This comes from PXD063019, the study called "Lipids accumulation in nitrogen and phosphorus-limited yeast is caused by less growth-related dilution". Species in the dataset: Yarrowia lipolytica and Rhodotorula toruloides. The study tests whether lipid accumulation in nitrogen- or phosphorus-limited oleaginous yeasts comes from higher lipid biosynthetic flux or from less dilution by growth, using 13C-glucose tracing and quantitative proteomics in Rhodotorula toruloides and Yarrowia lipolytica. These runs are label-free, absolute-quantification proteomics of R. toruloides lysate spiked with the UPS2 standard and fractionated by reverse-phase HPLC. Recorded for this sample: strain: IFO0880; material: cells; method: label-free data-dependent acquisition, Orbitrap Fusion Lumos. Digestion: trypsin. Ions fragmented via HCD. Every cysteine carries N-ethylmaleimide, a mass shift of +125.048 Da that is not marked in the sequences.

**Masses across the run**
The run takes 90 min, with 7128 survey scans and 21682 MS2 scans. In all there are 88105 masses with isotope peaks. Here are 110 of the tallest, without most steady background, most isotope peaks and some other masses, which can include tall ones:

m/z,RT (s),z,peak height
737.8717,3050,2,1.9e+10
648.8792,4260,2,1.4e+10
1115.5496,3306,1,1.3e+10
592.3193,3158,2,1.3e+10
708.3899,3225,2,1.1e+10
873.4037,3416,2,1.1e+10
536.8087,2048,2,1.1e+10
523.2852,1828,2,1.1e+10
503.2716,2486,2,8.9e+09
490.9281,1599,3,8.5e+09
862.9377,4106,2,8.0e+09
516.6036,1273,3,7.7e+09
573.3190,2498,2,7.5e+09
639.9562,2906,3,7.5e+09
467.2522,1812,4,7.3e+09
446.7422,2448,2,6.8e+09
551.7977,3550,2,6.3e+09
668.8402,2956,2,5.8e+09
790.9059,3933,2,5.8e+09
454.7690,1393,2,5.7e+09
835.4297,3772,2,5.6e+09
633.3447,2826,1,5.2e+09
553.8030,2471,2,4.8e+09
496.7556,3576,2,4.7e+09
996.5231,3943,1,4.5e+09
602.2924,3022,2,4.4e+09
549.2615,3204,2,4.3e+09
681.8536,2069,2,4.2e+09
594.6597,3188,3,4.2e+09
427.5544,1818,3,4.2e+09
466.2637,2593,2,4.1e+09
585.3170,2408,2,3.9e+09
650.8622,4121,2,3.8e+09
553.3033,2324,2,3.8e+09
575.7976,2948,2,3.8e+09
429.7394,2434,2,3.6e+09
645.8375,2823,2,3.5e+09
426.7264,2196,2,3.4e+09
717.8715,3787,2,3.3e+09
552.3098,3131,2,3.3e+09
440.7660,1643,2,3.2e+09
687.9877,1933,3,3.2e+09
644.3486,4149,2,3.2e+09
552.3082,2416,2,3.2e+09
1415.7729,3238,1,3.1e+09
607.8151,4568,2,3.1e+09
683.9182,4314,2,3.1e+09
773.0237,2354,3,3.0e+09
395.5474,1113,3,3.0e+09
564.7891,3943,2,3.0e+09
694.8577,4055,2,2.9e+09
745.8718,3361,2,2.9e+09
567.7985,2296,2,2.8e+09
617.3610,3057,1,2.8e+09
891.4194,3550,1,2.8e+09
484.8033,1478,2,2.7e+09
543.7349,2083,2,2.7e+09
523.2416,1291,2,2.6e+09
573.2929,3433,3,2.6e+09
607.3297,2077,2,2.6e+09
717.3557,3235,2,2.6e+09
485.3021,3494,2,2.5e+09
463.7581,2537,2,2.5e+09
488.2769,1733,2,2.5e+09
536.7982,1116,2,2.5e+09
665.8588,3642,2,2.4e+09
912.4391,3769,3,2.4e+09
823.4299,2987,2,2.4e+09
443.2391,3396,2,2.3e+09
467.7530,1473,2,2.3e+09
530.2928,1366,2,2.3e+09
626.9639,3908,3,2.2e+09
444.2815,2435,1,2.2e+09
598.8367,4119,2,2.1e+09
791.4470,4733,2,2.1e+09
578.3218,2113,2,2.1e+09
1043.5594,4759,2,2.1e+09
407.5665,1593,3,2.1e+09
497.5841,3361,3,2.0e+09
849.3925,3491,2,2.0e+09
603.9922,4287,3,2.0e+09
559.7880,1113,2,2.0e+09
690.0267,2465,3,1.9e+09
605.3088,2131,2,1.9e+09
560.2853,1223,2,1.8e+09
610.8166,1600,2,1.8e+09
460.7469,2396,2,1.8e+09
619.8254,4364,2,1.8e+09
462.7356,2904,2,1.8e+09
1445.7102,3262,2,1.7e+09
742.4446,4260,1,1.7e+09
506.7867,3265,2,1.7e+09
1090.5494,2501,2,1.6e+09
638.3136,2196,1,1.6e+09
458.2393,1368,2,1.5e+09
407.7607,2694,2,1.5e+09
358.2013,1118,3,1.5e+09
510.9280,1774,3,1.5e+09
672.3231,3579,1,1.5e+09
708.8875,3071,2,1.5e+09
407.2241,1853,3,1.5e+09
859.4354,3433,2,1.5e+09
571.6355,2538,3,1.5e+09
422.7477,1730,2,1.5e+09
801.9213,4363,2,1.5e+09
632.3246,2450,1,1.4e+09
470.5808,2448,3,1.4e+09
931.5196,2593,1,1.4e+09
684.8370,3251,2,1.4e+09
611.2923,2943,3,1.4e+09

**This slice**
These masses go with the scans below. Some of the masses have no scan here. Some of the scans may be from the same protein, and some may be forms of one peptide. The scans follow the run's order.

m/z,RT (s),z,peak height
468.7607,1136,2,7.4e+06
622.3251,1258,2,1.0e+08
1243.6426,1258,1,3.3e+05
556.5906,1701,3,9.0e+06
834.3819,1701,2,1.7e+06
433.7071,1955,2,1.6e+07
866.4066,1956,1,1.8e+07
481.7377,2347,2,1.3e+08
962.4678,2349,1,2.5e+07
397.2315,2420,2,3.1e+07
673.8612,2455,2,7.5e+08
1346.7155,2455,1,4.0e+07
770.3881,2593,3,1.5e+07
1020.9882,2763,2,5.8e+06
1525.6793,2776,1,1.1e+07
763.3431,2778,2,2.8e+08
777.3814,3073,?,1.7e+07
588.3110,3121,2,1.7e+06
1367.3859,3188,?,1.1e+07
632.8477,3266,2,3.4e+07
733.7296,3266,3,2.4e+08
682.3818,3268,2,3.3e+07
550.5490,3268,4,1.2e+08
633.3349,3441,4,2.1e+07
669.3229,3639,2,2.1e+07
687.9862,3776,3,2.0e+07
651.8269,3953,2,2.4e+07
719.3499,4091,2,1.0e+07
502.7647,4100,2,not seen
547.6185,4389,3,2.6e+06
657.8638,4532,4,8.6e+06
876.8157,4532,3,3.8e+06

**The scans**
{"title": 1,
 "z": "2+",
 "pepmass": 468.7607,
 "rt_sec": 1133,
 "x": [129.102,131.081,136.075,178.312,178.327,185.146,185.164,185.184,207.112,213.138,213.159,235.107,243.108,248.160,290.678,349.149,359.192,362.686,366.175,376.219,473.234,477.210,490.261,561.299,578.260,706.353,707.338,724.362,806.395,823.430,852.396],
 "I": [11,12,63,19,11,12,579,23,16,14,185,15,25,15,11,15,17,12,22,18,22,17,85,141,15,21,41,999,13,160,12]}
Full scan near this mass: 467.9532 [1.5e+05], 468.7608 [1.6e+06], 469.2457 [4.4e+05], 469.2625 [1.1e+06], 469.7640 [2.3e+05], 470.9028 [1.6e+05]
Ions assigned: 248.160 y2 +TK | 490.261 y4 +NQ | 724.362 y6 +YA | 362.686 y6++ | 823.430 y7 +V | 213.159 b2 +IV | 376.219 b3 +Y | 561.299 b5 +AN | 129.102 y1-H2O | 359.192 y3-NH3 | 473.234 y4-NH3 | 706.353 y6-H2O | 707.338 y6-NH3 | 806.395 y7-NH3 | 185.164 a2 | 207.112 int YA-CO | 235.107 int YA | 243.108 int NQ | 349.149 int YAN | 477.210 int YANQ | 136.075 imm. Y
Match: IVYANQTK
Match probability: 0.99
From: BY PROTMAP: gi|472584647|gb|EMS22233.1| chromatin remodelling complex ATPase chain ISW1 [Rhodosporidium toruloides NP11] gi|647399247|emb|CDR43812.1| RHTO0S08e06172g1_1 [Rhodosporidium toruloides] (FGENESH: predicted gene_5.508, A0A0K3CEV6)

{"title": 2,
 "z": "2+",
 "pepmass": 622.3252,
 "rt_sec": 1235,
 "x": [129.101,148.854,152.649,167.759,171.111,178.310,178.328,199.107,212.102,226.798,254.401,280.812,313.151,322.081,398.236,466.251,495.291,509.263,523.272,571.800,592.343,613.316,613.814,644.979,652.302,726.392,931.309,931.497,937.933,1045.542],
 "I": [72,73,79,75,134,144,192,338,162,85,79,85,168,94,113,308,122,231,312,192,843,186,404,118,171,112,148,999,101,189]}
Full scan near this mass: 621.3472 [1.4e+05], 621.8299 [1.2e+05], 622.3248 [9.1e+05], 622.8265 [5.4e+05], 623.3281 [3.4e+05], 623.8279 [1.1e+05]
Ions assigned: 398.236 y4 | 495.291 y5 +P | 592.343 y6 +P | 931.497 y9 +PNQ | 466.251 y9++ | 1045.542 y10 +N | 523.272 y10++ | 571.800 y11++ +P | 199.107 b2 +TP | 313.151 b3 +N | 652.302 b6 +PNQ | 129.101 y1-H2O | 171.111 a2 | 613.316 precursor-H2O++ | 613.814 precursor-NH3++ | 212.102 int PN
Match: TPNPNQPPPGPK
Match probability: 0.99
From: Peroxisomal membrane protein PEX14 (FGENESH: predicted gene_13.215, A0A0K3CLI4)

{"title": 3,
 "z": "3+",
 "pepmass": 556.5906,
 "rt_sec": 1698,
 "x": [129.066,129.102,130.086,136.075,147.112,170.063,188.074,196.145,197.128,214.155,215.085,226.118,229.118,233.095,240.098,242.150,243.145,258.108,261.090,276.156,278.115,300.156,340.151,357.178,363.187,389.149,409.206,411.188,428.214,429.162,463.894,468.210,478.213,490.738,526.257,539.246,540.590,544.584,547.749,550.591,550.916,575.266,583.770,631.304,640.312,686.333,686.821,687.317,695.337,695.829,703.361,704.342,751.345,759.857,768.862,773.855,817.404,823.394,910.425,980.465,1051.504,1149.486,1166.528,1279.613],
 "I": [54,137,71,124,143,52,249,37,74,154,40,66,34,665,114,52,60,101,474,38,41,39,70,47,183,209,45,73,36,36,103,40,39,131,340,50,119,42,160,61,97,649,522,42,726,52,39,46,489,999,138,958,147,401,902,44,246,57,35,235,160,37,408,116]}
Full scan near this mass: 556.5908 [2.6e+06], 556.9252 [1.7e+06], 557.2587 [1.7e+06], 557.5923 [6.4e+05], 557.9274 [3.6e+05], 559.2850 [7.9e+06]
Ions assigned: 147.112 y1 +K | 276.156 y2 +E | 363.187 y3 +S | 478.213 y4 +D | 575.266 y5 +P | 703.361 y6 +K | 817.404 y7 +N | 409.206 y7++ | 980.465 y8 +Y | 490.738 y8++ | 1051.504 y9 +A | 526.257 y9++ | 1166.528 y10 +D | 583.770 y10++ | 1279.613 y11 +I | 640.312 y11++ | 704.342 y12++ +Q | 768.862 y13++ +E | 261.090 b2 +ME | 389.149 b3 +Q | 129.102 y1-H2O | 130.086 y1-NH3 | 686.333 y6-NH3 | 631.304 y11-H2O++ | 695.337 y12-H2O++ | 695.829 y12-NH3++ | 759.857 y13-H2O++ | 233.095 a2 | 550.591 precursor-H2O+++ | 550.916 precursor-NH3+++ | 214.155 int QI-CO | 229.118 int ID | 240.098 int EQ-H2O | 242.150 int QI | 243.145 int NK | 258.108 int EQ | 278.115 int YN | 300.156 int IDA | 357.178 int QID | 428.214 int QIDA | 429.162 int PDSE | 136.075 imm. Y
Match: MEQIDAYNKPDSEK
Match probability: 0.99
From: BY PROTMAP: gi|472584647|gb|EMS22233.1| chromatin remodelling complex ATPase chain ISW1 [Rhodosporidium toruloides NP11] gi|647399247|emb|CDR43812.1| RHTO0S08e06172g1_1 [Rhodosporidium toruloides] (FGENESH: predicted gene_5.508, A0A0K3CEV6)

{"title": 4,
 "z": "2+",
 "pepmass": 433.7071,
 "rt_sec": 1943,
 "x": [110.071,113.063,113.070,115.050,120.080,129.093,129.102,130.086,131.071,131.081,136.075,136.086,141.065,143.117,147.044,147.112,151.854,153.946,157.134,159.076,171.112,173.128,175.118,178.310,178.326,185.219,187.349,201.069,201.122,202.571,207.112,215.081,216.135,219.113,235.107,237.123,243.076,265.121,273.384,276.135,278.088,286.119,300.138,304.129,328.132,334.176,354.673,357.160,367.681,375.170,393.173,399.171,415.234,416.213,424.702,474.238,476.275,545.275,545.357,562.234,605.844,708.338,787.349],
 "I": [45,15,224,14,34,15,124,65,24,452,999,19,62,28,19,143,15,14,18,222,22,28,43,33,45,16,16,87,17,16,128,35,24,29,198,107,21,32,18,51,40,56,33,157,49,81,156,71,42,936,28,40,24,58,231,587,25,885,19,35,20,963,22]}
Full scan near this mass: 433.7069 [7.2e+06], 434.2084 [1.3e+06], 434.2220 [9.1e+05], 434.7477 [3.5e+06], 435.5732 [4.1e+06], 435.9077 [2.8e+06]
Ions assigned: 147.112 y1 +K | 375.170 y2 +C | 474.238 y3 +V | 545.275 y4 +A | 708.338 y5 +Y | 354.673 y5++ | 159.076 b2 +GT | 393.173 b4 +YA | 129.102 y1-H2O | 130.086 y1-NH3 | 357.160 y2-H2O | 141.065 b2-H2O | 304.129 b3-H2O | 131.081 a2 | 424.702 precursor-H2O++ | 143.117 int AV-CO | 171.112 int AV | 207.112 int YA-CO | 235.107 int YA | 237.123 int TY-CO | 265.121 int TY | 300.138 int VC-CO | 328.132 int VC | 334.176 int YAV | 399.171 int AVC | 562.234 int YAVC | 136.075 imm. Y
Match: GTYAVCK
Match probability: 0.98
From: Putative multifunctional beta-oxidation protein (AAT19DRAFT_11362, A0A2S9ZWJ2)

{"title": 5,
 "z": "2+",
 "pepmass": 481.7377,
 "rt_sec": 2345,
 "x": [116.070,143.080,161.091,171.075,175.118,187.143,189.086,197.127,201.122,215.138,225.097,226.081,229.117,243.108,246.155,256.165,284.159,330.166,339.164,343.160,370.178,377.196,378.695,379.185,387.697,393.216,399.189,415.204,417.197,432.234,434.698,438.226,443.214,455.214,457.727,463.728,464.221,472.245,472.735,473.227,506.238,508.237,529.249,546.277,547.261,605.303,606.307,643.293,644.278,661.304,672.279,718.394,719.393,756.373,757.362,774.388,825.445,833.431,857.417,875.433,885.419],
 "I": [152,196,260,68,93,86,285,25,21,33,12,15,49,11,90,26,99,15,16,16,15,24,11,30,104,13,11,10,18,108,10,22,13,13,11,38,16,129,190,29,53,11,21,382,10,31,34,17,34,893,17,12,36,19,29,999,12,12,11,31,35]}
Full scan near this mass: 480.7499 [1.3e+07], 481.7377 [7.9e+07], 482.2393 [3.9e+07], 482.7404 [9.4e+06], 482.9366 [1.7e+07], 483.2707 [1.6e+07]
Ions assigned: 175.118 y1 +R | 246.155 y2 +A | 432.234 y3 +W | 546.277 y4 +N | 661.304 y5 +D | 774.388 y6 +L | 387.697 y6++ | 875.433 y7 +T | 438.226 y7++ | 189.086 b2 +ST | 417.197 b4 +LD | 415.204 y3-NH3 | 529.249 y4-NH3 | 643.293 y5-H2O | 644.278 y5-NH3 | 756.373 y6-H2O | 757.362 y6-NH3 | 378.695 y6-H2O++ | 379.185 y6-NH3++ | 857.417 y7-H2O | 171.075 b2-H2O | 284.159 b3-H2O | 399.189 b4-H2O | 161.091 a2 | 472.735 precursor-H2O++ | 473.227 precursor-NH3++ | 187.143 int TL-CO | 197.127 int TL-H2O | 201.122 int LD-CO | 215.138 int TL | 229.117 int LD | 330.166 int TLD | 343.160 int LDN
Match: STLDNWAR
Match probability: 0.99
From: BY PROTMAP: gi|472584647|gb|EMS22233.1| chromatin remodelling complex ATPase chain ISW1 [Rhodosporidium toruloides NP11] gi|647399247|emb|CDR43812.1| RHTO0S08e06172g1_1 [Rhodosporidium toruloides] (FGENESH: predicted gene_5.508, A0A0K3CEV6)
Probably co-isolated: QNLVEAMR [z=2] - 243.108 b2 | 377.196 y3 | 506.238 y4 | 605.303 y5 | 718.394 y6

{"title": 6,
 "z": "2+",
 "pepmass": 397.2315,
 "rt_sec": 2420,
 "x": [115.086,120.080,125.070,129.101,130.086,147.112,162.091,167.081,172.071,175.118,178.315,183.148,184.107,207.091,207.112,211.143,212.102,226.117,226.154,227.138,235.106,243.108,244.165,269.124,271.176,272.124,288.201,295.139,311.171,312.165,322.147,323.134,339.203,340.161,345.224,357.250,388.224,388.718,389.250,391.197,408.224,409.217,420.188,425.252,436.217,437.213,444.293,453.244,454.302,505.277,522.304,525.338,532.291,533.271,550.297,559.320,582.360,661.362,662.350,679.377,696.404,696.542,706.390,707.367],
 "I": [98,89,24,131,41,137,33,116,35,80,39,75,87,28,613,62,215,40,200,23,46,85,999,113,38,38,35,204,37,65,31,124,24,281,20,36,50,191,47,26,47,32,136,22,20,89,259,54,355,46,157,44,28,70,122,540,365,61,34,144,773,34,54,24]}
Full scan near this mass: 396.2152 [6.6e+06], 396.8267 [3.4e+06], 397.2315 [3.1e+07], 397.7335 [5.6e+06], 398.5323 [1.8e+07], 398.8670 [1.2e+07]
Ions assigned: 147.112 y1 +K | 244.165 y2 +P | 582.360 y6 | 696.404 y7 +N | 212.102 b2 +PN | 550.297 b6 | 129.101 y1-H2O | 130.086 y1-NH3 | 226.154 y2-H2O | 227.138 y2-NH3 | 679.377 y7-NH3 | 532.291 b6-H2O | 533.271 b6-NH3 | 184.107 a2 | 522.304 a6 | 388.224 precursor-H2O++ | 388.718 precursor-NH3++ | 339.203 int APAV
Match: PNAPAVPK
Match probability: 0.35
Other contenders: something unlisted (confidence 0.65)
From: FGENESH: predicted gene_4.8 protein (FGENESH: predicted gene_4.8, A0A0K3CGS9), if the peptide is right

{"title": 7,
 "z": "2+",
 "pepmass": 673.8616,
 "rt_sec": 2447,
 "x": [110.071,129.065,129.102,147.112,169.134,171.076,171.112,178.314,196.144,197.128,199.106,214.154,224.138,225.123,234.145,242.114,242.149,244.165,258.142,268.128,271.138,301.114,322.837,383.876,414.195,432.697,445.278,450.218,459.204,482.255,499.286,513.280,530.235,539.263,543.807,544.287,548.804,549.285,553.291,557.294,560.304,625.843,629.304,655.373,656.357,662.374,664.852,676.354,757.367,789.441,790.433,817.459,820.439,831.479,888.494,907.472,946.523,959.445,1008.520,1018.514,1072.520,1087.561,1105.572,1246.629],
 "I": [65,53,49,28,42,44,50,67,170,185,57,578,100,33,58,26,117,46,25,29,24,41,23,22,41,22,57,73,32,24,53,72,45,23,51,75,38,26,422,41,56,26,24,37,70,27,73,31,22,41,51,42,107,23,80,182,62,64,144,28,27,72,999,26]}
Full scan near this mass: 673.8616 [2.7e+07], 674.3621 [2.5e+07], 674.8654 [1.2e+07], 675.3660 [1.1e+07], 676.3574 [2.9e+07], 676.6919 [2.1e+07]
Ions assigned: 147.112 y1 +K | 234.145 y2 +S | 450.218 y4 +SE | 549.285 y5 +V | 662.374 y6 +L | 820.439 y8 +GT | 907.472 y9 +S | 1008.520 y10 +T | 1105.572 y11 +P | 553.291 y11++ | 242.149 b2 +QI | 129.102 y1-H2O | 1087.561 y11-H2O | 544.287 y11-H2O++ | 224.138 b2-H2O | 225.123 b2-NH3 | 214.154 a2 | 664.852 precursor-H2O++ | 171.112 int PT-CO | 199.106 int PT | 557.294 int PTSGTL
Match: QIPTSGTLVSESK
Match probability: 0.99
From: Putative multifunctional beta-oxidation protein (AAT19DRAFT_11362, A0A2S9ZWJ2)

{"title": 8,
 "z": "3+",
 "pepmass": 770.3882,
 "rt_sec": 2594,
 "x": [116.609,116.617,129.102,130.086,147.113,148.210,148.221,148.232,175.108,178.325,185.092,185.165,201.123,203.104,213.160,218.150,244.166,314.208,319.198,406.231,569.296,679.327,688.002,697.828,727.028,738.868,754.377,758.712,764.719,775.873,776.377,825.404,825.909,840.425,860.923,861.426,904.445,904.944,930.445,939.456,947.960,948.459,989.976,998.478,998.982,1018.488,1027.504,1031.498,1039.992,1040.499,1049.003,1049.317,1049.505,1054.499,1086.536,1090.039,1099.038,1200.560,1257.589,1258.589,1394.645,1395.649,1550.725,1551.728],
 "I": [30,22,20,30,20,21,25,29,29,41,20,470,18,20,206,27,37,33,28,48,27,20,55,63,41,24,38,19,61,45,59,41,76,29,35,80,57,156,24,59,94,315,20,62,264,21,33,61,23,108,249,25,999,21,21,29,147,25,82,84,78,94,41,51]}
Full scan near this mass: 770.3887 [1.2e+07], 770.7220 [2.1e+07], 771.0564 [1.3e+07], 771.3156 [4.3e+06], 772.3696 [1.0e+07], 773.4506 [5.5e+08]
Ions assigned: 147.113 y1 +K | 218.150 y2 +A | 319.198 y3 +T | 406.231 y4 +S | 569.296 y5 +Y | 754.377 y7 +AN | 939.456 y9 +GQ | 1086.536 y10 +F | 1200.560 y11 +N | 1257.589 y12 +G | 1394.645 y13 +H | 697.828 y13++ | 1550.725 y15 +GV | 775.873 y15++ | 825.404 y16++ +V | 860.923 y17++ +A | 904.445 y18++ +S | 947.960 y19++ +S | 998.478 y20++ +T | 1049.003 y21++ +T | 213.160 b2 +IV | 314.208 b3 +T | 129.102 y1-H2O | 130.086 y1-NH3 | 201.123 y2-NH3 | 989.976 y20-NH3++ | 1039.992 y21-H2O++ | 1040.499 y21-NH3++ | 1090.039 y22-NH3++ | 185.165 a2 | 764.719 precursor-NH3+++ | 175.108 int TT-CO | 185.092 int TT-H2O | 203.104 int TT | 776.377 y15++ 13C | 825.909 y16++ 13C | 1258.589 y12 13C | 1395.649 y13 13C | 1551.728 y15 13C
Match: IVTTSSAVGVHGNFGQANYSTAK
Match probability: 0.99
From: Putative multifunctional beta-oxidation protein (AAT19DRAFT_11362, A0A2S9ZWJ2)

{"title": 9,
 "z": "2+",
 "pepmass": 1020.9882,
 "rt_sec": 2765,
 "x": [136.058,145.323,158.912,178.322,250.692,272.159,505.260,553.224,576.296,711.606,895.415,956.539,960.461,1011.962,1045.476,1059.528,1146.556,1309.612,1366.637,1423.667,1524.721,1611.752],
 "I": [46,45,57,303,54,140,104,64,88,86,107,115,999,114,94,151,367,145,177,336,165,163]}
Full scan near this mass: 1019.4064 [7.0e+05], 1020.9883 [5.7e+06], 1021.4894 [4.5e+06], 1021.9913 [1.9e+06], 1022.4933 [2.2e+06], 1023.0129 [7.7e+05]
Ions assigned: 505.260 y5 | 576.296 y6 +A | 960.461 y10 | 1059.528 y11 +V | 1146.556 y12 +S | 1309.612 y13 +Y | 1366.637 y14 +G | 1423.667 y15 +G | 1524.721 y16 +T | 1611.752 y17 +S | 272.159 b3 +SAL | 895.415 b10
Match: SALASSTGGYSVPDATATAGEK
Match probability: 0.99
From: Peroxisomal membrane protein PEX14 (FGENESH: predicted gene_13.215, A0A0K3CLI4)

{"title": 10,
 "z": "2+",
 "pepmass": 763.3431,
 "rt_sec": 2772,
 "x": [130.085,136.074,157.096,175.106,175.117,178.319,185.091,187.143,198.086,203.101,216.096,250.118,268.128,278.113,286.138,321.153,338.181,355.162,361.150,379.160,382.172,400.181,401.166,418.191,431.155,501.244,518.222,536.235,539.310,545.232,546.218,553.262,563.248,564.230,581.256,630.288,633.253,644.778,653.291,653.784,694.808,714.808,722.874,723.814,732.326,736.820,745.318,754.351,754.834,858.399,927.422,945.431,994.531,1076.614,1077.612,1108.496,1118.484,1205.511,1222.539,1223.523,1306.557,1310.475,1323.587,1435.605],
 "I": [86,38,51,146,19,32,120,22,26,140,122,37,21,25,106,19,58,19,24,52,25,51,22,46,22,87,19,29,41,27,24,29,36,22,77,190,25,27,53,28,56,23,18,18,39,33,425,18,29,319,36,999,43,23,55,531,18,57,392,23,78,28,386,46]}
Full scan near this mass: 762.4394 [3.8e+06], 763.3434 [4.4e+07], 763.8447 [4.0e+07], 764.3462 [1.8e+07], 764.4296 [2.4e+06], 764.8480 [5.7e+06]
Ions assigned: 175.117 y1 +R | 338.181 y2 +Y | 501.244 y3 +Y | 630.288 y4 +E | 745.318 y5 +D | 858.399 y6 +I | 945.431 y7 +S | 1108.496 y8 +Y | 1222.539 y9 +N | 1323.587 y10 +T | 203.101 b2 +TT | 418.191 b4 +TN | 581.256 b5 +Y | 321.153 y2-NH3 | 927.422 y7-H2O | 1205.511 y9-NH3 | 1306.557 y10-NH3 | 653.291 y10-H2O++ | 653.784 y10-NH3++ | 185.091 b2-H2O | 286.138 b3-H2O | 400.181 b4-H2O | 401.166 b4-NH3 | 563.248 b5-H2O | 564.230 b5-NH3 | 175.106 a2 | 553.262 a5 | 754.834 precursor-NH3++ | 198.086 int TN-H2O | 216.096 int TN | 250.118 int NY-CO | 278.113 int NY | 361.150 int TNY-H2O | 379.160 int TNY | 136.074 imm. Y
Match: TTTNYSIDEYYR
Match probability: 0.99
From: BY PROTMAP: gi|472584647|gb|EMS22233.1| chromatin remodelling complex ATPase chain ISW1 [Rhodosporidium toruloides NP11] gi|647399247|emb|CDR43812.1| RHTO0S08e06172g1_1 [Rhodosporidium toruloides] (FGENESH: predicted gene_5.508, A0A0K3CEV6)

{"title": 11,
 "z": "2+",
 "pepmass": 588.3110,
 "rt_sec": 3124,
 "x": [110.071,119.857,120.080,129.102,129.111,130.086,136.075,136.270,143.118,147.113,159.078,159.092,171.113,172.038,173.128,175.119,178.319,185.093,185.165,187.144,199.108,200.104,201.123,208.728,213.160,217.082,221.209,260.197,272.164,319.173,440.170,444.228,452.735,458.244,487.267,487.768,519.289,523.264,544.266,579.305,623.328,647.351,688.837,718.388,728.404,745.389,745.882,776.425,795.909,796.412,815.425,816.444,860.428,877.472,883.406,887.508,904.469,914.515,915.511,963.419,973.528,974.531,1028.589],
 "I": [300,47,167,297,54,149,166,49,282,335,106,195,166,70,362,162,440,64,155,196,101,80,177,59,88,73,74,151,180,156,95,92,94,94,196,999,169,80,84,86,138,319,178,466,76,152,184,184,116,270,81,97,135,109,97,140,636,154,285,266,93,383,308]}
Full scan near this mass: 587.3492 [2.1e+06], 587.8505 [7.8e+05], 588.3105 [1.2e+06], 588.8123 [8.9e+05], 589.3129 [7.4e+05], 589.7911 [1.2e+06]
Ions assigned: 175.119 y1 +R | 319.173 y3 +GS | 519.289 y5 +SL | 647.351 y6 +Q | 718.388 y7 +A | 904.469 y8 +W | 452.735 y8++ | 159.078 b2 +SA | 272.164 b3 +I | 458.244 b4 +W | 444.228 y8-NH3++ | 579.305 precursor-H2O++ | 159.092 imm. W
Match: SAIWAQSLGSR
Match probability: 0.95
From: Uncharacterized protein (AAT19DRAFT_11599, A0A2S9ZW11)

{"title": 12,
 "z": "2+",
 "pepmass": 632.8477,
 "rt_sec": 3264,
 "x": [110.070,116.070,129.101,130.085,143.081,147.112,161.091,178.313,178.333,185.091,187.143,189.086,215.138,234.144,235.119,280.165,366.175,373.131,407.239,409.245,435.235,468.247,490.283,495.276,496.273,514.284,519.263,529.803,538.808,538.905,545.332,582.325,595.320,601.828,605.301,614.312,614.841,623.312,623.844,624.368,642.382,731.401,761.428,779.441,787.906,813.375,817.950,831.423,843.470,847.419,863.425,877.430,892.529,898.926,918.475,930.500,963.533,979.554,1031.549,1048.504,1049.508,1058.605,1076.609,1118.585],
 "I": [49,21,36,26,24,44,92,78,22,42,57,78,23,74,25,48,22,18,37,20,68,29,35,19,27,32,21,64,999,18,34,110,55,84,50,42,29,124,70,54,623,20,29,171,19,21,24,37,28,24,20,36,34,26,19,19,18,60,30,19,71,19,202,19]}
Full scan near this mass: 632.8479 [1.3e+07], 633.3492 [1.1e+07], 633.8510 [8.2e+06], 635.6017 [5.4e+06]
Ions assigned: 147.112 y1 +K | 234.144 y2 +S | 545.332 y5 +PTL | 642.382 y6 +P | 779.441 y7 +H | 892.529 y8 +L | 979.554 y9 +S | 490.283 y9++ | 1076.609 y10 +P | 538.808 y10++ | 582.325 y11++ +S | 189.086 b2 +TS | 623.312 b6 | 918.475 b9 +PPT | 1031.549 b10 +L | 1118.585 b11 +S | 129.101 y1-H2O | 130.085 y1-NH3 | 624.368 y6-H2O | 761.428 y7-H2O | 1058.605 y10-H2O | 529.803 y10-H2O++ | 468.247 b5-H2O | 605.301 b6-H2O | 161.091 a2 | 595.320 a6 | 623.844 precursor-H2O++ | 185.091 int SP | 187.143 int TL-CO | 215.138 int TL | 235.119 int HP | 409.245 int PPTL | 435.235 int PSLH | 496.273 int PPTLS | 110.070 imm. H
Match: TSPSLHPPTLSK
Match probability: 0.99
From: Peroxisomal membrane protein PEX14 (FGENESH: predicted gene_13.215, A0A0K3CLI4)

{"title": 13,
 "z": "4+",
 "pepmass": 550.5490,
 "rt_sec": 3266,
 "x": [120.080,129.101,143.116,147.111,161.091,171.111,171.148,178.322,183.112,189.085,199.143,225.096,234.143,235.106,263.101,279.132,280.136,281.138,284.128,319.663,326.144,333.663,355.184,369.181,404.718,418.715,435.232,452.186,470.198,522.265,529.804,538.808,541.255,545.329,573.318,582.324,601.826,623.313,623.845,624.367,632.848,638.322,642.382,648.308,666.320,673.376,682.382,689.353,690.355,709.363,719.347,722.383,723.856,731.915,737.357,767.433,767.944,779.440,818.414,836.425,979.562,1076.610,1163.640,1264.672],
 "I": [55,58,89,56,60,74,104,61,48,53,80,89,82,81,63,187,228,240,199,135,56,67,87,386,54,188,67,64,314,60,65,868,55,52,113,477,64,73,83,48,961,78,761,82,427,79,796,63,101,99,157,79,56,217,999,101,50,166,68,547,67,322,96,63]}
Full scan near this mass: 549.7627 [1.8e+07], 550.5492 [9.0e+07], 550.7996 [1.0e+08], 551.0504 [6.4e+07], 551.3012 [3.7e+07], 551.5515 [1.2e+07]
Compared with scan 12, the neutral mass is about 934.49 Da heavier. The two peak together, so the shorter may have broken off the longer in the ion source. The peaks in common include that scan's y2, y5, y6, y7, y9, y10, y10++ and y11++.
Ions assigned: 147.111 y1 +K | 234.143 y2 +S | 545.329 y5 +PTL | 642.382 y6 +P | 779.440 y7 +H | 979.562 y9 +SL | 1076.610 y10 +P | 538.808 y10++ | 1163.640 y11 +S | 582.324 y11++ | 632.848 y12++ +T | 682.382 y13++ +V | 731.915 y14++ +V | 767.433 y15++ +A | 225.096 b2 +SH | 326.144 b3 +T | 470.198 b5 +SG | 284.128 b6++ +P | 666.320 b7 +V | 333.663 b7++ | 737.357 b8 +A | 369.181 b8++ | 836.425 b9 +V | 418.715 b9++ | 129.101 y1-H2O | 624.367 y6-H2O | 529.804 y10-H2O++ | 573.318 y11-H2O++ | 623.845 y12-H2O++ | 673.376 y13-H2O++ | 452.186 b5-H2O | 648.308 b7-H2O | 719.347 b8-H2O | 818.414 b9-H2O | 638.322 a7 | 709.363 a8 | 143.116 int VA-CO | 161.091 int TS-CO | 171.111 int VA | 171.148 int VV-CO | 189.085 int TS | 199.143 int VV | 435.232 int PSLH
Match: SHTSGPVAVVTSPSLHPPTLSK
Match probability: 0.99
From: Peroxisomal membrane protein PEX14 (FGENESH: predicted gene_13.215, A0A0K3CLI4)

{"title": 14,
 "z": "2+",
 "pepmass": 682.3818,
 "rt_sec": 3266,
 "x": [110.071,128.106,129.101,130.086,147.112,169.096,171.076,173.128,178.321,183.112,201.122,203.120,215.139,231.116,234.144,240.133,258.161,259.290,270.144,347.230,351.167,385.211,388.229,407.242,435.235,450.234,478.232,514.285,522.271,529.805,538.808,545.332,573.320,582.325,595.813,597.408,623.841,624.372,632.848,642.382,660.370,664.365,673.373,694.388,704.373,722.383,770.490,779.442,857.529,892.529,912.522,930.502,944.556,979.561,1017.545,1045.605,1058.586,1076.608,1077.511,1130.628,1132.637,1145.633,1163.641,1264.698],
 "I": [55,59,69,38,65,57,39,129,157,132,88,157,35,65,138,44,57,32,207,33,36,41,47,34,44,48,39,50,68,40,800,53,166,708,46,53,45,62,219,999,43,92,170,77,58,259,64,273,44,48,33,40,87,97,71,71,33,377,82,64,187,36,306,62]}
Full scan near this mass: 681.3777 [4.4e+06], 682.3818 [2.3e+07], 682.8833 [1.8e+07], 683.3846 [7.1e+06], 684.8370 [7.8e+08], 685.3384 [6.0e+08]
Against scan 12, the neutral mass is about 99.07 Da heavier. The two peak together, so the shorter may have broken off the longer in the ion source. Shared peaks include that scan's y5, y6, y7, y8, y9, y10, y10++ and y11++. Moved by the same mass: scan 12's b6 to 722.383 (b7 here), b9 to 1017.545 (b10 here), b10 to 1130.628 (b11 here).
Ions assigned: 147.112 y1 +K | 234.144 y2 +S | 347.230 y3 +L | 545.332 y5 +PT | 642.382 y6 +P | 779.442 y7 +H | 892.529 y8 +L | 979.561 y9 +S | 1076.608 y10 +P | 538.808 y10++ | 1163.641 y11 +S | 582.325 y11++ | 1264.698 y12 +T | 632.848 y12++ | 201.122 b2 +VT | 385.211 b4 +SP | 722.383 b7 +SLH | 1017.545 b10 +PPT | 1130.628 b11 +L | 129.101 y1-H2O | 130.086 y1-NH3 | 624.372 y6-H2O | 1058.586 y10-H2O | 529.805 y10-H2O++ | 1145.633 y11-H2O | 573.320 y11-H2O++ | 623.841 y12-H2O++ | 183.112 b2-H2O | 270.144 b3-H2O | 704.373 b7-H2O | 173.128 a2 | 694.388 a7 | 673.373 precursor-H2O++ | 215.139 int TL | 435.235 int PSLH | 110.071 imm. H
Match: VTSPSLHPPTLSK
Match probability: 0.99
From: Peroxisomal membrane protein PEX14 (FGENESH: predicted gene_13.215, A0A0K3CLI4)

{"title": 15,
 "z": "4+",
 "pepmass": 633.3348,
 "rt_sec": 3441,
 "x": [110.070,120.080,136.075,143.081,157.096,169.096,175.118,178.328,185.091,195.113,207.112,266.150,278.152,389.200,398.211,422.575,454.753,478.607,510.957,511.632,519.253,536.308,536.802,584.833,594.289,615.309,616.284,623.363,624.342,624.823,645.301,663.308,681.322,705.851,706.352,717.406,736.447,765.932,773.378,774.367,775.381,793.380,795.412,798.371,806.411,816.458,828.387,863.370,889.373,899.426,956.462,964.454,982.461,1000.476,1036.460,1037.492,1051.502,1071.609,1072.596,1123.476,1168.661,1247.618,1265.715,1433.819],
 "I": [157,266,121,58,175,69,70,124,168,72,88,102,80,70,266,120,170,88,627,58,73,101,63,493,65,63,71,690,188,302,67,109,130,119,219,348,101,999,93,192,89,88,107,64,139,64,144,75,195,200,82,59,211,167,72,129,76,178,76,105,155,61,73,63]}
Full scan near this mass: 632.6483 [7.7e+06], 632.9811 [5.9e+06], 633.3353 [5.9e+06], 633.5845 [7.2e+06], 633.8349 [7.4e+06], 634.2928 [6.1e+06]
Ions assigned: 175.118 y1 +R | 623.363 y5 | 736.447 y6 +L | 1071.609 y9 +PTH | 536.308 y9++ | 1168.661 y10 +P | 584.833 y10++ | 1265.715 y11 +P | 422.575 y11+++ | 717.406 y13++ +PA | 478.607 y13+++ | 765.932 y14++ +P | 510.957 y14+++ | 816.458 y15++ +T | 185.091 b2 +SP | 594.289 b7 | 681.322 b8 +S | 828.387 b9 +F | 899.426 b10 +A | 1000.476 b11 +T | 519.253 b6-H2O | 663.308 b8-H2O | 982.461 b11-H2O | 1247.618 b14-H2O | 157.096 a2 | 169.096 int PA | 195.113 int PP | 266.150 int PPA | 110.070 imm. H | 120.080 imm. F
Match: SPPSPAGSFATPPAPPPTHLPTHLR
Match probability: 0.98
From: BY PROTMAP: gi|472583735|gb|EMS21359.1| ARID/BRIGHT DNA-binding domain containing protein [Rhodosporidium toruloides NP11] gi|647403768|emb|CDR49834.1| RHTO0S39e00232g1_1 [Rhodosporidium toruloides] (FGENESH: predicted gene_4.135, A0A0K3CC71)

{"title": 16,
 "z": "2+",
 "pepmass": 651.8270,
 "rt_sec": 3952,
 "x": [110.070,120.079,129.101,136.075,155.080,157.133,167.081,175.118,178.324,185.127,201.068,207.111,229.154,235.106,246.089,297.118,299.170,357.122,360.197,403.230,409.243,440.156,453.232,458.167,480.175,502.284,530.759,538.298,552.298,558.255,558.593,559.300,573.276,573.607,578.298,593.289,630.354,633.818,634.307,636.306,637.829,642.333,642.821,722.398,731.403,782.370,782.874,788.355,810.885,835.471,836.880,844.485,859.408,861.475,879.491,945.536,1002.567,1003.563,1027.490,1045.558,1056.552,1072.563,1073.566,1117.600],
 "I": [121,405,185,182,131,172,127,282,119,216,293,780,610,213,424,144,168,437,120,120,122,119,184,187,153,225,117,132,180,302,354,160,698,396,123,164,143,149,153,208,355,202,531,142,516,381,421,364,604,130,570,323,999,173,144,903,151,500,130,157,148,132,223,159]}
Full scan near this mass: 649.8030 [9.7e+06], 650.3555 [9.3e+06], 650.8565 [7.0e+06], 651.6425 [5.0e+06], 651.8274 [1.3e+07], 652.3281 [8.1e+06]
Ions assigned: 175.118 y1 +R | 403.230 y3 +ID | 630.354 y5 +NL | 731.403 y6 +T | 844.485 y7 +L | 945.536 y8 +T | 357.122 b2 +CQ | 458.167 b3 +T | 440.156 b3-H2O | 201.068 a1 | 642.821 precursor-NH3++
Match: CQTLTNLIDR isolated at M+1
Match probability: 0.90
From: BY PROTMAP: gi|472584647|gb|EMS22233.1| chromatin remodelling complex ATPase chain ISW1 [Rhodosporidium toruloides NP11] gi|647399247|emb|CDR43812.1| RHTO0S08e06172g1_1 [Rhodosporidium toruloides] (FGENESH: predicted gene_5.508, A0A0K3CEV6)

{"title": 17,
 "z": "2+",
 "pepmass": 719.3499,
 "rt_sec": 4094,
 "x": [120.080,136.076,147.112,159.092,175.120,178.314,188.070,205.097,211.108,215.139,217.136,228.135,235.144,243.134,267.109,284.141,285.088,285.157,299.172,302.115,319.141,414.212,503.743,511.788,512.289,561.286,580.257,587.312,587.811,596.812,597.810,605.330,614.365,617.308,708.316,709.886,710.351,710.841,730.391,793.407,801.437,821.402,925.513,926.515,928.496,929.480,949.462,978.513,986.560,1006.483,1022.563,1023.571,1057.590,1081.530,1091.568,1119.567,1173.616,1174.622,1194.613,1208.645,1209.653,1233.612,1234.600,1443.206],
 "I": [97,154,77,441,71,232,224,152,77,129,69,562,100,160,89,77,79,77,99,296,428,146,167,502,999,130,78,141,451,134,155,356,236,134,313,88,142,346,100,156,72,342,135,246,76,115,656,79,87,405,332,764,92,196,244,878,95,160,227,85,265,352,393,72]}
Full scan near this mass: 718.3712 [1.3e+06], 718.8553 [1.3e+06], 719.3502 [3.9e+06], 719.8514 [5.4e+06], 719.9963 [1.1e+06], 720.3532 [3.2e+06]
Ions assigned: 205.097 y1 +W | 319.141 y2 +N | 617.308 y5 +QGL | 730.391 y6 +I | 580.257 b4 | 708.316 b5 +Q | 821.402 b6 +I | 949.462 b7 +Q | 1006.483 b8 +G | 503.743 b8++ | 1119.567 b9 +L | 1233.612 b10 +N | 302.115 y2-NH3 | 414.212 y3-H2O | 793.407 a6 | 1091.568 a9 | 710.351 precursor-H2O++ | 710.841 precursor-NH3++ | 285.157 int GLN | 299.172 int IQG | 136.076 imm. Y | 159.092 imm. W
Match: MREYQIQGLNW
Match probability: 0.99
From: BY PROTMAP: gi|472584647|gb|EMS22233.1| chromatin remodelling complex ATPase chain ISW1 [Rhodosporidium toruloides NP11] gi|647399247|emb|CDR43812.1| RHTO0S08e06172g1_1 [Rhodosporidium toruloides] (FGENESH: predicted gene_5.508, A0A0K3CEV6)

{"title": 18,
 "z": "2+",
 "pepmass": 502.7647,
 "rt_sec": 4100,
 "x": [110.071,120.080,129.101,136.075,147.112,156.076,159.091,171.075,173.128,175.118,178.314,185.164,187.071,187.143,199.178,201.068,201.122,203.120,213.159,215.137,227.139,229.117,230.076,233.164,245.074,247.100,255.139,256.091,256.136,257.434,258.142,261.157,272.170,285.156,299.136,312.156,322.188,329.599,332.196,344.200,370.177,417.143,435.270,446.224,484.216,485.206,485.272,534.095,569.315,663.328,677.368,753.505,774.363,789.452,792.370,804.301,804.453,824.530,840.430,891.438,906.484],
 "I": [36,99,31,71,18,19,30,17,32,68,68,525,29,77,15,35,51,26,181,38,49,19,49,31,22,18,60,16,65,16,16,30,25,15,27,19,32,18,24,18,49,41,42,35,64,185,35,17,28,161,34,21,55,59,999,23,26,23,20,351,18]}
Ions assigned: 175.118 y1 +R | 322.188 y2 +F | 435.270 y3 +L | 663.328 y4 +C | 792.370 y5 +E | 891.438 y6 +V | 446.224 y6++ | 213.159 b2 +IV | 774.363 y5-H2O | 185.164 a2 | 201.122 int VE-CO | 229.117 int VE | 120.080 imm. F
Match: IVECLFR
Match probability: 0.95
From: Peroxisomal membrane protein PEX14 (FGENESH: predicted gene_13.215, A0A0K3CLI4)

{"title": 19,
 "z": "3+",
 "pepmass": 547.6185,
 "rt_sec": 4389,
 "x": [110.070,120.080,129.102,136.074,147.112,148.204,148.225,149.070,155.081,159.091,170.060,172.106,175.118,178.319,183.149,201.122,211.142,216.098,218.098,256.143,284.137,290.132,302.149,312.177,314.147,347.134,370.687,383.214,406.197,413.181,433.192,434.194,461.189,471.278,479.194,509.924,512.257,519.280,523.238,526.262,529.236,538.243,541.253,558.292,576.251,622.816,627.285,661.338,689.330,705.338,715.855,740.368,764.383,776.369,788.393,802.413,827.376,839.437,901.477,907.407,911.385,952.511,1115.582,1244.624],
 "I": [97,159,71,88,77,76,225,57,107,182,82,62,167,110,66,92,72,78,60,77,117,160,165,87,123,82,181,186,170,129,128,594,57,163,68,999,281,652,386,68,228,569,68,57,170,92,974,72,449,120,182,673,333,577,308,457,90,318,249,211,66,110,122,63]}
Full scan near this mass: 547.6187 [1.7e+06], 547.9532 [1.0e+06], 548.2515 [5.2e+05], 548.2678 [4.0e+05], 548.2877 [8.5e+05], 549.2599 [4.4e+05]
Ions assigned: 175.118 y1 +R | 312.177 y2 +H | 383.214 y3 +A | 512.257 y4 +E | 627.285 y5 +D | 314.147 y5++ | 740.368 y6 +I | 370.687 y6++ | 839.437 y7 +V | 952.511 y8 +I | 1115.582 y9 +Y | 558.292 y9++ | 1244.624 y10 +E | 622.816 y10++ | 715.855 y11++ +W | 764.383 y12++ +P | 509.924 y12+++ | 211.142 b2 +IP | 526.262 b4 +WE | 689.330 b5 +Y | 802.413 b6 +I | 901.477 b7 +V | 183.149 a2 | 256.143 int PW-CO | 284.137 int PW | 406.197 int EYI | 413.181 int PWE | 479.194 int WEY | 788.393 int PWEYIV | 110.070 imm. H | 136.074 imm. Y | 159.091 imm. W
Match: IPWEYIVIDEAHR
Match probability: 0.99
From: BY PROTMAP: gi|472584647|gb|EMS22233.1| chromatin remodelling complex ATPase chain ISW1 [Rhodosporidium toruloides NP11] gi|647399247|emb|CDR43812.1| RHTO0S08e06172g1_1 [Rhodosporidium toruloides] (FGENESH: predicted gene_5.508, A0A0K3CEV6)

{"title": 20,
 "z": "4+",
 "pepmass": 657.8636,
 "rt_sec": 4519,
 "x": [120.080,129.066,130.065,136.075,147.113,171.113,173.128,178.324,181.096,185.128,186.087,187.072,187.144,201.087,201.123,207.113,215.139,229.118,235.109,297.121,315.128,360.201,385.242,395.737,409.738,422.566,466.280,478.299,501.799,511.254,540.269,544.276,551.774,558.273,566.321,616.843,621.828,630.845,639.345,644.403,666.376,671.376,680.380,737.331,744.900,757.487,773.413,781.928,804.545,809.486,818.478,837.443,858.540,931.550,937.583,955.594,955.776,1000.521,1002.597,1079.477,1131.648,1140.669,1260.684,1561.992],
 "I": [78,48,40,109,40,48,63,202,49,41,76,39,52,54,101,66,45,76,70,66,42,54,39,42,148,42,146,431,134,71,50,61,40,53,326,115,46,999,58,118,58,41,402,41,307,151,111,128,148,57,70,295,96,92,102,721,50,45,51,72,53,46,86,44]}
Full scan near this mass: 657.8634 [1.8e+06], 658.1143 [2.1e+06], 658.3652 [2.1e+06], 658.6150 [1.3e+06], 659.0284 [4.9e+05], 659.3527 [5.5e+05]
Ions assigned: 147.113 y1 +K | 644.403 y6 | 757.487 y7 +L | 858.540 y8 +T | 955.594 y9 +P | 478.299 y9++ | 1140.669 y11 +GQ | 360.201 b6++ | 818.478 b7 +V | 409.738 b7++ | 931.550 b8 +L | 466.280 b8++ | 1002.597 b9 +A | 501.799 b9++ | 1131.648 b10 +E | 566.321 b10++ | 1260.684 b11 +E | 630.845 b11++ | 680.380 b12++ +V | 744.900 b13++ +E | 773.413 b14++ +G | 837.443 b15++ +Q | 201.123 y2-NH3 | 937.583 y9-H2O | 120.080 b2-NH3++ | 621.828 b11-H2O++ | 671.376 b12-H2O++ | 185.128 int LA | 187.072 int EG | 187.144 int TL-CO | 201.087 int AE | 215.139 int TL | 229.118 int EV
Match: VRHPTQVLAEEVEGQPTLAELLAK
Match probability: 0.99
From: BY PROTMAP: gi|472583735|gb|EMS21359.1| ARID/BRIGHT DNA-binding domain containing protein [Rhodosporidium toruloides NP11] gi|647403768|emb|CDR49834.1| RHTO0S39e00232g1_1 [Rhodosporidium toruloides] (FGENESH: predicted gene_4.135, A0A0K3CC71)

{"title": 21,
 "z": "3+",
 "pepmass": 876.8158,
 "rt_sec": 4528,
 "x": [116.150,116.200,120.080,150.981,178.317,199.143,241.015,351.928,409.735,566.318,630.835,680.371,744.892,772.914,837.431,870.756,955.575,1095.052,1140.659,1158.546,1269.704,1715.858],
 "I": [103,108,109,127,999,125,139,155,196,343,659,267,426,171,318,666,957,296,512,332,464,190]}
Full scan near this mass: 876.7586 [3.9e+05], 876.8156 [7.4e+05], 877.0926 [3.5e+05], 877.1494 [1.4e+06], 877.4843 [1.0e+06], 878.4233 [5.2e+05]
The same neutral mass as scan 20, at another charge and at about the same time. The peaks in common include scan 20's b7++, b10++, b11++, b12++, b13++, b15++, y9 and y11.
Ions assigned: 955.575 y9 | 1140.659 y11 +GQ | 1269.704 y12 +E | 409.735 b7++ | 566.318 b10++ +LAE | 630.835 b11++ +E | 680.371 b12++ +V | 744.892 b13++ +E | 837.431 b15++ +GQ | 120.080 b2-NH3++
Match: VRHPTQVLAEEVEGQPTLAELLAK
Match probability: 0.90
From: BY PROTMAP: gi|472583735|gb|EMS21359.1| ARID/BRIGHT DNA-binding domain containing protein [Rhodosporidium toruloides NP11] gi|647403768|emb|CDR49834.1| RHTO0S39e00232g1_1 [Rhodosporidium toruloides] (FGENESH: predicted gene_4.135, A0A0K3CC71)

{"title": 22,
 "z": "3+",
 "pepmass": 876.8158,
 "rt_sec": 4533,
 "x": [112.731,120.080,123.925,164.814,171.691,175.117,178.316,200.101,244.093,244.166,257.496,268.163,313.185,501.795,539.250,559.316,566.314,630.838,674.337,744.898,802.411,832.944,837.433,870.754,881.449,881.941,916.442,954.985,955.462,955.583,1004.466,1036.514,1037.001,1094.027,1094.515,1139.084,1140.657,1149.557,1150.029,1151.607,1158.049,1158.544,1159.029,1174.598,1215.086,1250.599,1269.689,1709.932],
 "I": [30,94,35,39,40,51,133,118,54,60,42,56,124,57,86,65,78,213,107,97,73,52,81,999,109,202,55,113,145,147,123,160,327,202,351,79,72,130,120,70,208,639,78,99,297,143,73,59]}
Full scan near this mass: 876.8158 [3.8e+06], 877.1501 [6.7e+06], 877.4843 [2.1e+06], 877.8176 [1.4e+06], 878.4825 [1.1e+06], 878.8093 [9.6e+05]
Same precursor as scan 21 and at about the same time. Recurring here: that scan's b10++, b11++, b13++, b15++, y9, y11 and y12.
Ions assigned: 955.583 y9 | 1140.657 y11 +GQ | 1269.689 y12 +E | 501.795 b9++ | 566.314 b10++ +E | 630.838 b11++ +E | 744.898 b13++ +VE | 837.433 b15++ +GQ | 120.080 b2-NH3++
Match: VRHPTQVLAEEVEGQPTLAELLAK
Match probability: 0.90
From: BY PROTMAP: gi|472583735|gb|EMS21359.1| ARID/BRIGHT DNA-binding domain containing protein [Rhodosporidium toruloides NP11] gi|647403768|emb|CDR49834.1| RHTO0S39e00232g1_1 [Rhodosporidium toruloides] (FGENESH: predicted gene_4.135, A0A0K3CC71)

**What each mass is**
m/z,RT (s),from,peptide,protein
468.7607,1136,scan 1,IVYANQTK,BY PROTMAP: gi|472584647|gb|EMS22233.1| chromatin remodelling complex ATPase chain ISW1 [Rhodosporidium toruloides NP11] gi|647399247|emb|CDR43812.1| RHTO0S08e06172g1_1 [Rhodosporidium toruloides] (A0A0K3CEV6)
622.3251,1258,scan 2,TPNPNQPPPGPK,Peroxisomal membrane protein PEX14 (A0A0K3CLI4)
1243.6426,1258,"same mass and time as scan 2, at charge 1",TPNPNQPPPGPK,Peroxisomal membrane protein PEX14 (A0A0K3CLI4)
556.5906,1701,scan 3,MEQIDAYNKPDSEK,BY PROTMAP: gi|472584647|gb|EMS22233.1| chromatin remodelling complex ATPase chain ISW1 [Rhodosporidium toruloides NP11] gi|647399247|emb|CDR43812.1| RHTO0S08e06172g1_1 [Rhodosporidium toruloides] (A0A0K3CEV6)
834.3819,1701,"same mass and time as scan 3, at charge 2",MEQIDAYNKPDSEK,BY PROTMAP: gi|472584647|gb|EMS22233.1| chromatin remodelling complex ATPase chain ISW1 [Rhodosporidium toruloides NP11] gi|647399247|emb|CDR43812.1| RHTO0S08e06172g1_1 [Rhodosporidium toruloides] (A0A0K3CEV6)
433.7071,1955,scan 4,GTYAVCK,Putative multifunctional beta-oxidation protein (A0A2S9ZWJ2)
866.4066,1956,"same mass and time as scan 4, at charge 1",GTYAVCK,Putative multifunctional beta-oxidation protein (A0A2S9ZWJ2)
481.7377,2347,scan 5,STLDNWAR,BY PROTMAP: gi|472584647|gb|EMS22233.1| chromatin remodelling complex ATPase chain ISW1 [Rhodosporidium toruloides NP11] gi|647399247|emb|CDR43812.1| RHTO0S08e06172g1_1 [Rhodosporidium toruloides] (A0A0K3CEV6)
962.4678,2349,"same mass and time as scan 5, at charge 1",STLDNWAR,BY PROTMAP: gi|472584647|gb|EMS22233.1| chromatin remodelling complex ATPase chain ISW1 [Rhodosporidium toruloides NP11] gi|647399247|emb|CDR43812.1| RHTO0S08e06172g1_1 [Rhodosporidium toruloides] (A0A0K3CEV6)
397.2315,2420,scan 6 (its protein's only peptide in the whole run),PNAPAVPK (only a guess),"FGENESH: predicted gene_4.8 protein (A0A0K3CGS9), if the peptide is right (rests on one peptide)"
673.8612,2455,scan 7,QIPTSGTLVSESK,Putative multifunctional beta-oxidation protein (A0A2S9ZWJ2)
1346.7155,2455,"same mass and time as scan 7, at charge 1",QIPTSGTLVSESK,Putative multifunctional beta-oxidation protein (A0A2S9ZWJ2)
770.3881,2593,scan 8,IVTTSSAVGVHGNFGQANYSTAK,Putative multifunctional beta-oxidation protein (A0A2S9ZWJ2)
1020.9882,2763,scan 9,SALASSTGGYSVPDATATAGEK,Peroxisomal membrane protein PEX14 (A0A0K3CLI4)
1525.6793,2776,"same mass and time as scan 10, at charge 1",TTTNYSIDEYYR,BY PROTMAP: gi|472584647|gb|EMS22233.1| chromatin remodelling complex ATPase chain ISW1 [Rhodosporidium toruloides NP11] gi|647399247|emb|CDR43812.1| RHTO0S08e06172g1_1 [Rhodosporidium toruloides] (A0A0K3CEV6)
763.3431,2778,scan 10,TTTNYSIDEYYR,BY PROTMAP: gi|472584647|gb|EMS22233.1| chromatin remodelling complex ATPase chain ISW1 [Rhodosporidium toruloides NP11] gi|647399247|emb|CDR43812.1| RHTO0S08e06172g1_1 [Rhodosporidium toruloides] (A0A0K3CEV6)
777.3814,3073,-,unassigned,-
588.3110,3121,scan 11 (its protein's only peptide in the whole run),SAIWAQSLGSR,Uncharacterized protein (A0A2S9ZW11) (rests on one peptide)
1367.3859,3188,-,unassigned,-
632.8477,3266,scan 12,TSPSLHPPTLSK,Peroxisomal membrane protein PEX14 (A0A0K3CLI4)
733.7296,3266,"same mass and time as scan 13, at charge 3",SHTSGPVAVVTSPSLHPPTLSK,Peroxisomal membrane protein PEX14 (A0A0K3CLI4)
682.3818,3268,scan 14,VTSPSLHPPTLSK,Peroxisomal membrane protein PEX14 (A0A0K3CLI4)
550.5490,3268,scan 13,SHTSGPVAVVTSPSLHPPTLSK,Peroxisomal membrane protein PEX14 (A0A0K3CLI4)
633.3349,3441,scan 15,SPPSPAGSFATPPAPPPTHLPTHLR,BY PROTMAP: gi|472583735|gb|EMS21359.1| ARID/BRIGHT DNA-binding domain containing protein [Rhodosporidium toruloides NP11] gi|647403768|emb|CDR49834.1| RHTO0S39e00232g1_1 [Rhodosporidium toruloides] (A0A0K3CC71)
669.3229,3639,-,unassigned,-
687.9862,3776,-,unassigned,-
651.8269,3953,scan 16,CQTLTNLIDR isolated at M+1,BY PROTMAP: gi|472584647|gb|EMS22233.1| chromatin remodelling complex ATPase chain ISW1 [Rhodosporidium toruloides NP11] gi|647399247|emb|CDR43812.1| RHTO0S08e06172g1_1 [Rhodosporidium toruloides] (A0A0K3CEV6)
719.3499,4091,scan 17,MREYQIQGLNW,BY PROTMAP: gi|472584647|gb|EMS22233.1| chromatin remodelling complex ATPase chain ISW1 [Rhodosporidium toruloides NP11] gi|647399247|emb|CDR43812.1| RHTO0S08e06172g1_1 [Rhodosporidium toruloides] (A0A0K3CEV6)
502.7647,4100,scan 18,IVECLFR,Peroxisomal membrane protein PEX14 (A0A0K3CLI4)
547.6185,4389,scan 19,IPWEYIVIDEAHR,BY PROTMAP: gi|472584647|gb|EMS22233.1| chromatin remodelling complex ATPase chain ISW1 [Rhodosporidium toruloides NP11] gi|647399247|emb|CDR43812.1| RHTO0S08e06172g1_1 [Rhodosporidium toruloides] (A0A0K3CEV6)
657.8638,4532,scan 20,VRHPTQVLAEEVEGQPTLAELLAK,BY PROTMAP: gi|472583735|gb|EMS21359.1| ARID/BRIGHT DNA-binding domain containing protein [Rhodosporidium toruloides NP11] gi|647403768|emb|CDR49834.1| RHTO0S39e00232g1_1 [Rhodosporidium toruloides] (A0A0K3CC71)
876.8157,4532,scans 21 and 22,VRHPTQVLAEEVEGQPTLAELLAK,BY PROTMAP: gi|472583735|gb|EMS21359.1| ARID/BRIGHT DNA-binding domain containing protein [Rhodosporidium toruloides NP11] gi|647403768|emb|CDR49834.1| RHTO0S39e00232g1_1 [Rhodosporidium toruloides] (A0A0K3CC71)

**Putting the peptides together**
- Scans 1, 3, 5, 10, 16, 17 and 19: 7 peptides of BY PROTMAP: gi|472584647|gb|EMS22233.1| chromatin remodelling complex ATPase chain ISW1 [Rhodosporidium toruloides NP11] gi|647399247|emb|CDR43812.1| RHTO0S08e06172g1_1 [Rhodosporidium toruloides] (FGENESH: predicted gene_5.508, A0A0K3CEV6). These scans cover residues 207-217, 266-273, 327-339, 597-610, 799-810, 1004-1011 and 1069-1078 of its 1156 residues.
- Scans 2, 9, 12, 13, 14 and 18: 6 peptides of Peroxisomal membrane protein PEX14 (FGENESH: predicted gene_13.215, A0A0K3CLI4). These scans cover residues 167-188, 199-210, 811-817 and 1666-1687 of its 1726 residues.
- Scans 4, 7 and 8: 3 peptides of Putative multifunctional beta-oxidation protein (AAT19DRAFT_11362, A0A2S9ZWJ2). These scans cover residues 415-421, 435-457 and 699-711 of its 890 residues.
- Scans 15, 20, 21 and 22: 2 peptides of BY PROTMAP: gi|472583735|gb|EMS21359.1| ARID/BRIGHT DNA-binding domain containing protein [Rhodosporidium toruloides NP11] gi|647403768|emb|CDR49834.1| RHTO0S39e00232g1_1 [Rhodosporidium toruloides] (FGENESH: predicted gene_4.135, A0A0K3CC71). These scans cover residues 618-641 and 708-732 of its 1256 residues.